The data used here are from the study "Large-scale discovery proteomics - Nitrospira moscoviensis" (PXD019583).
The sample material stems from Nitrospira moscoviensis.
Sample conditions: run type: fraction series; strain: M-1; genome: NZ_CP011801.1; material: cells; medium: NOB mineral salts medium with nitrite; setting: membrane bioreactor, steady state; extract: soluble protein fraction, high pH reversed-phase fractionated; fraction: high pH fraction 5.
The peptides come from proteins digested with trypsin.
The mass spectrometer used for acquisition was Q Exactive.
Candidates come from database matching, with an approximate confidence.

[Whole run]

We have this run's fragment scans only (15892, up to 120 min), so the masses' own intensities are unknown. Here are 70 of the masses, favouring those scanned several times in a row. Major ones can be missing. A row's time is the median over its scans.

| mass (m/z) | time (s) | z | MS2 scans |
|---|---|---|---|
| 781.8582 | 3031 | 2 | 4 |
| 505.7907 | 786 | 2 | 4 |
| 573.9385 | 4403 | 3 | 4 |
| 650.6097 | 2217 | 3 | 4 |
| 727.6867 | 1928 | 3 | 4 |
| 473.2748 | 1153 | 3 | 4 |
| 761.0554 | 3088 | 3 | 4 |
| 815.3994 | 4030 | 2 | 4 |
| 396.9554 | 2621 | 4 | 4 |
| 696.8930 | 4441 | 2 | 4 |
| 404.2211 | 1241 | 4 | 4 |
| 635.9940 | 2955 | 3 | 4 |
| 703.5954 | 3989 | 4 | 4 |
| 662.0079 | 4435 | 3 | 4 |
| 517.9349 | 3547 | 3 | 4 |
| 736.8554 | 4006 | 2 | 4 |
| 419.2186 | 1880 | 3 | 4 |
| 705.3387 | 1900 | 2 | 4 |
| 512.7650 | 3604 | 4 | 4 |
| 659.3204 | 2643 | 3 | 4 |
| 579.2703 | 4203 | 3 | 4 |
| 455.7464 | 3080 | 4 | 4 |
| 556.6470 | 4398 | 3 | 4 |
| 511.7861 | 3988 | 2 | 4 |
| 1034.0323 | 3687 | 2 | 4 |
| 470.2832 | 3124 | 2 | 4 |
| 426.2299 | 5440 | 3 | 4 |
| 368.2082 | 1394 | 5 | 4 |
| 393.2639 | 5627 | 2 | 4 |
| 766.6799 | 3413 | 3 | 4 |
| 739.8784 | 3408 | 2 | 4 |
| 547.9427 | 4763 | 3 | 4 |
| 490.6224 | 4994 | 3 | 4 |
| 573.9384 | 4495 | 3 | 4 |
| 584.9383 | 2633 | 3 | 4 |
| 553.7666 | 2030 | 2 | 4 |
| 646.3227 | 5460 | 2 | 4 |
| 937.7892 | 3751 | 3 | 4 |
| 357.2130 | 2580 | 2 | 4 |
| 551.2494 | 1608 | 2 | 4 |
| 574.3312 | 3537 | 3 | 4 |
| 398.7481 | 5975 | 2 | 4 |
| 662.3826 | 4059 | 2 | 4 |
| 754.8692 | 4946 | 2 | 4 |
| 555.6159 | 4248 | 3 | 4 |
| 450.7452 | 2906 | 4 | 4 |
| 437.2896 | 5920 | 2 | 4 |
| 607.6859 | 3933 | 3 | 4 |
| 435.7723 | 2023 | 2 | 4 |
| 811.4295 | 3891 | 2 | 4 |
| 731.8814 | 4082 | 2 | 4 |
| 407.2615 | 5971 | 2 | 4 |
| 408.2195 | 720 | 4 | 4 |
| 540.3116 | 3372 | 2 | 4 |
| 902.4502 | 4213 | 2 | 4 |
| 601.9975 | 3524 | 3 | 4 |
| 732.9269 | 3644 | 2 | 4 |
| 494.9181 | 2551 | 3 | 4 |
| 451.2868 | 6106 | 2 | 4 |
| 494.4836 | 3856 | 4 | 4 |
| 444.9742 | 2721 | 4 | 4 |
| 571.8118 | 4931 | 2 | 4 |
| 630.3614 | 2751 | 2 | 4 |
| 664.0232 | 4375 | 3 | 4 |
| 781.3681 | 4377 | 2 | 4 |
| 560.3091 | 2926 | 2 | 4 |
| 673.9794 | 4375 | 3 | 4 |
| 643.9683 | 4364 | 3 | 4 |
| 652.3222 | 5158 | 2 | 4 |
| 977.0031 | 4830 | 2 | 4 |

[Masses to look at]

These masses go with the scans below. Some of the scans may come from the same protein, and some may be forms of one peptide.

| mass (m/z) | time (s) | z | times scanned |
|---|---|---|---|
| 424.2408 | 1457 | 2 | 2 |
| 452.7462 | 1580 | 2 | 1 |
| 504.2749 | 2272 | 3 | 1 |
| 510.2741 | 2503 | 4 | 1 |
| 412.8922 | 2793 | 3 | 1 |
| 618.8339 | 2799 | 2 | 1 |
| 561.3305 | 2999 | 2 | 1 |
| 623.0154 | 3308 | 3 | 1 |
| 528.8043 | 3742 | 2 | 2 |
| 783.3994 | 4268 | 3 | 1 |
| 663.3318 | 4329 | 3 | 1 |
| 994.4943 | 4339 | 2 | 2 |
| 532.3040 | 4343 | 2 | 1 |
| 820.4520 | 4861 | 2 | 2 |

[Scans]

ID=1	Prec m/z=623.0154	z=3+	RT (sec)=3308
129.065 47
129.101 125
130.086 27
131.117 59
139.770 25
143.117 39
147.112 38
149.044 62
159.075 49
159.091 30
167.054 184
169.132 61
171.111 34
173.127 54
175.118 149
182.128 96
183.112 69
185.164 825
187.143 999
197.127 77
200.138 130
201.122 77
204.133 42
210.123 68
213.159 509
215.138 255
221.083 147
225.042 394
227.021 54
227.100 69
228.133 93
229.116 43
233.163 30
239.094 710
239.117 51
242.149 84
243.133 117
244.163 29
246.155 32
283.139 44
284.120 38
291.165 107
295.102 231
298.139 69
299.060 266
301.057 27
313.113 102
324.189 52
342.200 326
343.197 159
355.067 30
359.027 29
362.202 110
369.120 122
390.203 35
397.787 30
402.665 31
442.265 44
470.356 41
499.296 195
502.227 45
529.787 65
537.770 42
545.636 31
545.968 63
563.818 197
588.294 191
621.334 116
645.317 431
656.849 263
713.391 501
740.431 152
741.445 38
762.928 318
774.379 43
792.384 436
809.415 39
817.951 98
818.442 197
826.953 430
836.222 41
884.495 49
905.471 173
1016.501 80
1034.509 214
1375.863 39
Peaks accounted for:
y1 +R 175.118
y2 +A 246.155
y7 740.431
y9^2 +TR 499.296
y10^2 +E 563.818
y11^2 +D 621.334
y12^2 +A 656.849
y13^2 +I 713.391
y14^2 +V 762.928
y15^2 +Q 826.953
b2 +TI 215.138
b3 +Q 343.197
b4 +V 442.265
y15-18^2 817.951
y15-17^2 818.442
b2-18 197.127
a2 187.143
Leading candidate: TIQVIADETRPVLQGAR (confident)
Looks chimeric with: VIEIFGPEASGK, charge 2, m/z 623.83; its peaks: y1 147.112, y2 204.133, b2 213.159, y3 291.165, b3 342.200, y4 362.202, y6 588.294, y7 645.317, y8 792.384, y9 905.471, y10 1034.509

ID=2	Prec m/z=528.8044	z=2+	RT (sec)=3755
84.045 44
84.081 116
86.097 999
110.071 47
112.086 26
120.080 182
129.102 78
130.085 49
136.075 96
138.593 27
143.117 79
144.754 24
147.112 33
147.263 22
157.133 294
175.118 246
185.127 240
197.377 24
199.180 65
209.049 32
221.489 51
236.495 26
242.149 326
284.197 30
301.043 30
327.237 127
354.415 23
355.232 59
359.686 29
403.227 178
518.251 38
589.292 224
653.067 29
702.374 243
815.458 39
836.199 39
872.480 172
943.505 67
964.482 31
Peaks accounted for:
y1 +R 175.118
y3 +LD 403.227
y4 +D 518.251
y5 +A 589.292
y6 +I 702.374
y7 +L 815.458
y8 +G 872.480
b2 +LA 185.127
b3 +G 242.149
b4 +L 355.232
a2 157.133
a4 327.237
internal GLI 284.197
immonium L/I 86.097
immonium R-17 112.086
Leading candidate: LAGLIADLDR (confident)

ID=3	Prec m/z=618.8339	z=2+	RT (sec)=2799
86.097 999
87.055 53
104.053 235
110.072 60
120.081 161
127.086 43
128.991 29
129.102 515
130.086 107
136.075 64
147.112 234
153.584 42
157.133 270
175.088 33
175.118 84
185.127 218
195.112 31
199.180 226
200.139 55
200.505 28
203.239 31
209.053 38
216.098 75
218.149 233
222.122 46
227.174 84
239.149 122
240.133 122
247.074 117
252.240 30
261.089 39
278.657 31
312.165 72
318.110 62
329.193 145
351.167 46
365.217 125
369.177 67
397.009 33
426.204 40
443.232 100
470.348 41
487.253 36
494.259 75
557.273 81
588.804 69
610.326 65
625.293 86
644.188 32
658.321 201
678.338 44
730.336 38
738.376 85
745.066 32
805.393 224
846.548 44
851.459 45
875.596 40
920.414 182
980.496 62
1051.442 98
Peaks accounted for:
y1 +K 147.112
y2 +A 218.149
y3 +F 365.217
y4 +E 494.259
y5 +M 625.293
y6 +L 738.376
y7 +L 851.459
y8 +E 980.496
y1-18 129.102
y1-17 130.086
y2-18 200.139
b2-18 239.149
b2-17 240.133
b3-17 369.177
parent-17^2 610.326
internal LL-28 199.180
internal LL 227.174
internal ME 261.089
internal ELLM 487.253
immonium L/I 86.097
immonium M 104.053
immonium F 120.081
Leading candidate: QKELLMEFAK (confident)
Looks chimeric with: LAMDFTNNPGR, charge 2, m/z 618.29; its peaks: y1 175.118, b2 185.127, y3 329.193, y4 443.232, y5 557.273, y6 658.321, y7 805.393, y8 920.414

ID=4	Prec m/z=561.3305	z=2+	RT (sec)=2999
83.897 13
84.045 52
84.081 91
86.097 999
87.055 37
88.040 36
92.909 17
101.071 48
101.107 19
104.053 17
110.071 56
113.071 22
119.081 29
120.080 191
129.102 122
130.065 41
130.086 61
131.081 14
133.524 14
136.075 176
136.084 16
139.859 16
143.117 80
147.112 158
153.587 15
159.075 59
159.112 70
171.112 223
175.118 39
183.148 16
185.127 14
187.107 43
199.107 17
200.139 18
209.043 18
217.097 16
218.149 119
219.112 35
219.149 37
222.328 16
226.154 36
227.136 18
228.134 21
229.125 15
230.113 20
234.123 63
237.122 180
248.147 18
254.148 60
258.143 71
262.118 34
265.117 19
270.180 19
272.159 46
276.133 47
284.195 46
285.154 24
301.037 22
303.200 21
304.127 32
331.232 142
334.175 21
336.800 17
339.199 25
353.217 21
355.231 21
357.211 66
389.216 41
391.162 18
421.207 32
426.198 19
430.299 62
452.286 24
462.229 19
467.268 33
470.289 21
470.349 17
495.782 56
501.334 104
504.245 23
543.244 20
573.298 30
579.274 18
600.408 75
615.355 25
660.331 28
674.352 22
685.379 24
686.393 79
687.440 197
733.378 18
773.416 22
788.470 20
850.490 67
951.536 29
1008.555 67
Peaks accounted for:
y1 +K 147.112
y2 +A 218.149
y3 +L 331.232
y4 +V 430.299
y5 +A 501.334
y6 +V 600.408
y7 +S 687.440
y8 +Y 850.490
y9 +T 951.536
y10 +G 1008.555
b2 +IG 171.112
b3 +T 272.159
y1-18 129.102
y1-17 130.086
y2-18 200.139
y9-18^2 467.268
y10-18^2 495.782
b3-18 254.148
b5-18 504.245
b7-18 674.352
b8-18 773.416
a2 143.117
internal GT-28 131.081
internal GT 159.075
internal SV-28 159.112
internal LA 185.127
internal SV 187.107
internal TY-28 237.122
internal SVA 258.143
internal TY 265.117
internal VAV 270.180
internal AVL 284.195
internal AVLA 355.231
internal SVAV 357.211
internal YSVA 421.207
immonium K-17 84.081
immonium L/I 86.097
immonium K 101.107
immonium Y 136.075
Leading candidate: IGTYSVAVLAK (confident)

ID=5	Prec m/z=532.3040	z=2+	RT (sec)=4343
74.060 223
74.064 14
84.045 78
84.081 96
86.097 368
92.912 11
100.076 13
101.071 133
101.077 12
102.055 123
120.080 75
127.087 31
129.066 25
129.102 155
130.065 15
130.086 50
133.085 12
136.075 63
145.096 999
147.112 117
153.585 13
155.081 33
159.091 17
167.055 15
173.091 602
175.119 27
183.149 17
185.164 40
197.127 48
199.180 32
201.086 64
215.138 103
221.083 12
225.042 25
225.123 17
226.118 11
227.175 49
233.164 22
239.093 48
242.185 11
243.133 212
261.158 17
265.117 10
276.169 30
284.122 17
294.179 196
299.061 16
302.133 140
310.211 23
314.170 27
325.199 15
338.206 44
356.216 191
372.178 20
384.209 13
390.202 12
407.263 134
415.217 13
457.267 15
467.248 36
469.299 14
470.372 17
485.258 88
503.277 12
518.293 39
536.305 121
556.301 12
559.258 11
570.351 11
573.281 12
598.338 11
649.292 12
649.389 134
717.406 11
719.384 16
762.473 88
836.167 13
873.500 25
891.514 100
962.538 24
Peaks accounted for:
y1 +K 147.112
y2 +F 294.179
y3 +L 407.263
y4 +E 536.305
y5 +I 649.389
y5^2 325.199
y6 +I 762.473
y7 +E 891.514
b2 +TA 173.091
b3 +E 302.133
b4 +I 415.217
y1-18 129.102
y1-17 130.086
y2-18 276.169
y4-18 518.293
y7-18 873.500
b2-18 155.081
b3-18 284.122
a1 74.060
a2 145.096
internal II-28 199.180
internal AE 201.086
internal EI-28 215.138
internal EI-18 225.123
internal II 227.175
internal LF-28 233.164
internal EI 243.133
internal LF 261.158
internal AEI 314.170
internal EII-18 338.206
internal EII 356.216
internal ELF 390.202
internal IIEL 469.299
internal EIIE 485.258
immonium E-18 84.045
immonium K-17 84.081
immonium L/I 86.097
immonium E 102.055
immonium F 120.080
Leading candidate: TAEIIELFK (confident)

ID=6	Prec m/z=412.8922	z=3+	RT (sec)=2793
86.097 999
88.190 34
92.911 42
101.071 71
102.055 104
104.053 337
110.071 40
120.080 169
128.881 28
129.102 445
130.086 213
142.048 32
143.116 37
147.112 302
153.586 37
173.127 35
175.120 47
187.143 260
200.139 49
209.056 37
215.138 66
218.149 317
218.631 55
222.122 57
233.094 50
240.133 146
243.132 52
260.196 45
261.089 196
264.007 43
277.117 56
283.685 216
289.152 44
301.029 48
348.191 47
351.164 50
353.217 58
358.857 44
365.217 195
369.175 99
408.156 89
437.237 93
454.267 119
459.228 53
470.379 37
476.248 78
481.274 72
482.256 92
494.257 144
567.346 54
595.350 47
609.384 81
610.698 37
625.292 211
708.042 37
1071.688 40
The same neutral mass as scan 3, at another charge and at about the same time. Shared peaks include scan 3's y1, y2, y3, y4 and y5.
Peaks accounted for:
y1 +K 147.112
y2 +A 218.149
y3 +F 365.217
y4 +E 494.257
y5 +M 625.292
y1-18 129.102
y1-17 130.086
y2-18 200.139
y3-17 348.191
y4-18 476.248
b2-17 240.133
b2-18^2 120.080
b3-17 369.175
b4-18 481.274
b4-17 482.256
a1 101.071
internal EL-28 215.138
internal ME-28 233.094
internal EL 243.132
internal ME 261.089
internal EF 277.117
internal MEF 408.156
immonium L/I 86.097
immonium E 102.055
immonium M 104.053
Leading candidate: QKELLMEFAK (confident)

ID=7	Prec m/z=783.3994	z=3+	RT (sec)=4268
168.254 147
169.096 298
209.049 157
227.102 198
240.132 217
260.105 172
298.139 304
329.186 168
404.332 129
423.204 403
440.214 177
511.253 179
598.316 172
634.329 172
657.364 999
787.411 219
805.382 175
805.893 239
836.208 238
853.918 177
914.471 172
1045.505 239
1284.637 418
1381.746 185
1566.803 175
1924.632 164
Peaks accounted for:
y7 657.364
y7^2 329.186
y9 +QE 914.471
y10 +M 1045.505
y13 +PAA 1284.637
y17^2 853.918
internal AAP 240.132
internal PPPM 423.204
Leading candidate: ALP[+15.9949]EAAAPPPMPAAMQEPSAGGIR isolated at M+2 (tentative); alternatively ALPEAAAPPPM[+15.9949]PAAMQEPSAGGIR isolated at M+2 (tentative)

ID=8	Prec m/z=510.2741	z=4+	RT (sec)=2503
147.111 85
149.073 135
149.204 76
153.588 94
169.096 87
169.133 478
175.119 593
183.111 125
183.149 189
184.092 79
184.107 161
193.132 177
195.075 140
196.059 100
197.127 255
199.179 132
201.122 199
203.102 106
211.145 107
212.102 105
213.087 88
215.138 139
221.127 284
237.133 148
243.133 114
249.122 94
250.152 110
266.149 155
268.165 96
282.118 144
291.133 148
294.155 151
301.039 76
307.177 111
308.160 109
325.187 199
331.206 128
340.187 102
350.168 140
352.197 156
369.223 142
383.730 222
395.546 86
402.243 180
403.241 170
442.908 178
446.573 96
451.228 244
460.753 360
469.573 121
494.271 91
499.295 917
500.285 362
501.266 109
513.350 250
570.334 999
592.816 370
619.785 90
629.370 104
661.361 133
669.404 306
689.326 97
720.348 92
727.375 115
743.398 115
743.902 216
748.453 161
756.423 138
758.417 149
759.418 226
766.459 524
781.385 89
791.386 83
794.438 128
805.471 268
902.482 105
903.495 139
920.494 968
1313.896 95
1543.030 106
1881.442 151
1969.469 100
Peaks accounted for:
y1 +R 175.119
y3 +GV 331.206
y4 +A 402.243
y5 +P 499.295
y5^2 250.152
y6 +A 570.334
y7 +V 669.404
y8 +P 766.459
y8^2 383.730
y12^2 592.816
y12^3 395.546
y15^2 +TSI 743.398
b2 +NP 212.102
b3 +L 325.187
b2-17 195.075
b3-18 307.177
b3-17 308.160
a2 184.107
internal PVA 268.165
internal HGS 282.118
internal PLE 340.187
Leading candidate: NPLEVTSIHGSHPVAPAGVR (confident)

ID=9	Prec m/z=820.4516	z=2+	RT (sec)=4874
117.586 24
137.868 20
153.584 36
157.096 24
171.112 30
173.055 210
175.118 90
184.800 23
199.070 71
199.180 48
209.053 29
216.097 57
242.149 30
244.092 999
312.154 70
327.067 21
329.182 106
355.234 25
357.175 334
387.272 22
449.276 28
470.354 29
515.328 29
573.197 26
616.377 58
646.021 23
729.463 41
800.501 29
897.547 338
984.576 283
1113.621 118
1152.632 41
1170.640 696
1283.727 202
Peaks accounted for:
y1 +R 175.118
y3 +VL 387.272
y4 +Q 515.328
y5 +T 616.377
y6 +L 729.463
y7 +A 800.501
y8 +P 897.547
y8^2 449.276
y9 +S 984.576
y10 +E 1113.621
y11 +G 1170.640
y12 +I 1283.727
b2 +DG 173.055
b3 +A 244.092
b4 +L 357.175
y11-18 1152.632
a3 216.097
a4 329.182
internal IG 171.112
internal GAL 242.149
internal GALI 355.234
Leading candidate: DGALIGESPALTQVLR (confident)

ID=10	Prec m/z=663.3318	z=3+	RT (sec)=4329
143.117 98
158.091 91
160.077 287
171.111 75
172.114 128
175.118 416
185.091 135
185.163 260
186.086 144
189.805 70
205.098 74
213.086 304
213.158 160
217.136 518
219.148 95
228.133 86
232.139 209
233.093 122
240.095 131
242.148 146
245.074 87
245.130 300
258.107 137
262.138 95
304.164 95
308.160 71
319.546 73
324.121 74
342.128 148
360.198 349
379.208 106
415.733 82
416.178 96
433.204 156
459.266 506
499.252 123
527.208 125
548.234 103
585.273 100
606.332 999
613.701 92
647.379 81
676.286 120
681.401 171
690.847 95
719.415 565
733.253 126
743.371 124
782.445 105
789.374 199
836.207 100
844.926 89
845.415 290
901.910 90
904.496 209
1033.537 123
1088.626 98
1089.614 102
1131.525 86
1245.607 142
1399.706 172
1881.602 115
Peaks accounted for:
y1 +R 175.118
y2 +G 232.139
y3 +Q 360.198
y4 +V 459.266
y5 +F 606.332
y6 +I 719.415
y8 +GQ 904.496
y9 +E 1033.537
y11 +PD 1245.607
b2 +ML 245.130
b7 743.371
y1-17 158.091
a2 217.136
internal IG-28 143.117
internal IG 171.111
internal PD-28 185.091
internal GQ 186.086
internal PD 213.086
internal VQ 228.133
internal EQ-18 240.095
internal QI 242.148
internal DE 245.074
internal EQ 258.107
internal PDE 342.128
internal PDEGQ 527.208
Leading candidate: MLIGAEQPDEGQIFVQGR (confident)
Looks chimeric with: IVIGAHPTVAELLQDEER, charge 3, m/z 664.02; its peaks: b2 213.158, y3 433.204, y5 676.286, y6 789.374, y12 1399.706

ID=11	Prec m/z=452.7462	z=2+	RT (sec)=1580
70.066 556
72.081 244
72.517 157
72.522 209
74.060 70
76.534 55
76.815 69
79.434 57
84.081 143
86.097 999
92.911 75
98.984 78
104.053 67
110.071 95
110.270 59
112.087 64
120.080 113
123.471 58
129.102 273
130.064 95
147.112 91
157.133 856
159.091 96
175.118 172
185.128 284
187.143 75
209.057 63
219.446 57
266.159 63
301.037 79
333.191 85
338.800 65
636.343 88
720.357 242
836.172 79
Peaks accounted for:
y1 +K 147.112
y2 +W 333.191
y6 720.357
b2 +AL 185.128
y1-18 129.102
a2 157.133
immonium T 74.060
immonium K-17 84.081
immonium L/I 86.097
immonium W 159.091
Leading candidate: ALATTNWK (leaning)

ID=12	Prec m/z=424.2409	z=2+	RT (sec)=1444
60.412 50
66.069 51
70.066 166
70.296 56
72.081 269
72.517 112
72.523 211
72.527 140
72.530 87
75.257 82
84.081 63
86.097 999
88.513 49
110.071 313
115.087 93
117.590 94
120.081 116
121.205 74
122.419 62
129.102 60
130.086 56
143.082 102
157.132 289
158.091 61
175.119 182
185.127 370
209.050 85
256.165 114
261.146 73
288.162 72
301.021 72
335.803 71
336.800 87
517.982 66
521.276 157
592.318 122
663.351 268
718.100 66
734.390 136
Peaks accounted for:
y1 +R 175.119
y4 +FAQ 521.276
y4^2 261.146
y5 +A 592.318
y6 +A 663.351
y7 +A 734.390
b2 +LA 185.127
b3 +A 256.165
y1-17 158.091
a2 157.132
internal AA-28 115.087
internal AA 143.082
immonium L/I 86.097
immonium F 120.081
Leading candidate: LAAAFAQR (confident)

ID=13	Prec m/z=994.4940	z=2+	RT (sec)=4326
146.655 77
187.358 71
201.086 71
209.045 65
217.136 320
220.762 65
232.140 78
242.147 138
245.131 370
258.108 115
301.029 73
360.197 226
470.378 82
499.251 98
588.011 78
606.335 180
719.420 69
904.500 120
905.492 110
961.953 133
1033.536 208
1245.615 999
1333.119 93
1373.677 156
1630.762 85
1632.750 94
The same neutral mass as scan 10, at another charge and at about the same time. Shared peaks include that scan's b2, y2, y3, y5, y6, y8, y9 and y11.
Peaks accounted for:
y2 +GR 232.140
y3 +Q 360.197
y5 +FV 606.335
y6 +I 719.420
y8 +GQ 904.500
y9 +E 1033.536
y11 +PD 1245.615
y12 +Q 1373.677
y15 +GAE 1630.762
b2 +ML 245.131
a2 217.136
internal AE 201.086
internal QI 242.147
internal EQ 258.108
Leading candidate: MLIGAEQPDEGQIFVQGR (confident)

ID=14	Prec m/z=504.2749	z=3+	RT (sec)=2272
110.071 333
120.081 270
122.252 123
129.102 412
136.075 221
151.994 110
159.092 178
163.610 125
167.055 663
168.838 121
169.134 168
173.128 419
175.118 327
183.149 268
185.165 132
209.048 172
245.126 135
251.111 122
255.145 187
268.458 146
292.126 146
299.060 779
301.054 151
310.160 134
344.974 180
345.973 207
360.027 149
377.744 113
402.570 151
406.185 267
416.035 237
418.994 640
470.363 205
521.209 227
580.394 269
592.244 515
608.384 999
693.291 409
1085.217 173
Peaks accounted for:
y1 +R 175.118
y3 +C[+57.0215]A 406.185
y4 +D 521.209
y5 +A 592.244
y6 +T 693.291
b6 608.384
Leading candidate: IGRPLAPLTADC[+57.0215]AR (fairly confident)

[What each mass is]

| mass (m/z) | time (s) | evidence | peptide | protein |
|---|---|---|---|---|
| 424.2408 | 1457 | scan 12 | LAAAFAQR | DNA-binding protein Fis / transcriptional regulator, Fis family (A0A0K2G7P6) |
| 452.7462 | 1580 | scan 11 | ALATTNWK (uncertain) | DNA-binding protein Fis / transcriptional regulator, Fis family (A0A0K2G7P6), if the peptide is right |
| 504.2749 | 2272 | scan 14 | IGRPLAPLTADC[+57.0215]AR | DNA-binding protein Fis / transcriptional regulator, Fis family (A0A0K2G7P6) |
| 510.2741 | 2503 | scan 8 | NPLEVTSIHGSHPVAPAGVR | mtnA |
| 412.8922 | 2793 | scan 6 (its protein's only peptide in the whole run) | QKELLMEFAK | dnaJ (rests on one peptide) |
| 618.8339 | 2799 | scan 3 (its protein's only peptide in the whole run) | QKELLMEFAK | dnaJ (rests on one peptide) |
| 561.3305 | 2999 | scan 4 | IGTYSVAVLAK | mtnA |
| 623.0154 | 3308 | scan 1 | TIQVIADETRPVLQGAR | mtnA |
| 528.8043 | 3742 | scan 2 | LAGLIADLDR | DNA-binding protein Fis / transcriptional regulator, Fis family (A0A0K2G7P6) |
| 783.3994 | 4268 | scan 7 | ALP[+15.9949]EAAAPPPMPAAMQEPSAGGIR isolated at M+2 (site uncertain) | DNA-binding protein Fis / transcriptional regulator, Fis family (A0A0K2G7P6) |
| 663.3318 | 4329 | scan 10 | MLIGAEQPDEGQIFVQGR | ftsE |
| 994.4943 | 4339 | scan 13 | MLIGAEQPDEGQIFVQGR | ftsE |
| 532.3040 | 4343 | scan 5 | TAEIIELFK | ftsE |
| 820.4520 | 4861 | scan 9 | DGALIGESPALTQVLR | DNA-binding protein Fis / transcriptional regulator, Fis family (A0A0K2G7P6) |

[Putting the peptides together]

- Scans 1, 4 and 8: 3 peptides of Methylthioribose-1-phosphate isomerase (mtnA, A0A0K2GCA0). These scans cover residues 182-198, 248-258 and 289-308 of its 342 residues.
- Scans 2, 7, 9, 12 and 14: 5 peptides of DNA-binding protein Fis / transcriptional regulator, Fis family (NITMOv2_0458, A0A0K2G7P6). These scans cover residues 239-248, 326-341, 510-517, 522-535 and 570-593 of its 647 residues. Scan 11 may belong here too.
- Scans 5, 10 and 13: 2 peptides of Cell division ATP-binding protein FtsE (ftsE, A0A0K2GG77). These scans cover residues 49-66 and 175-183 of its 225 residues.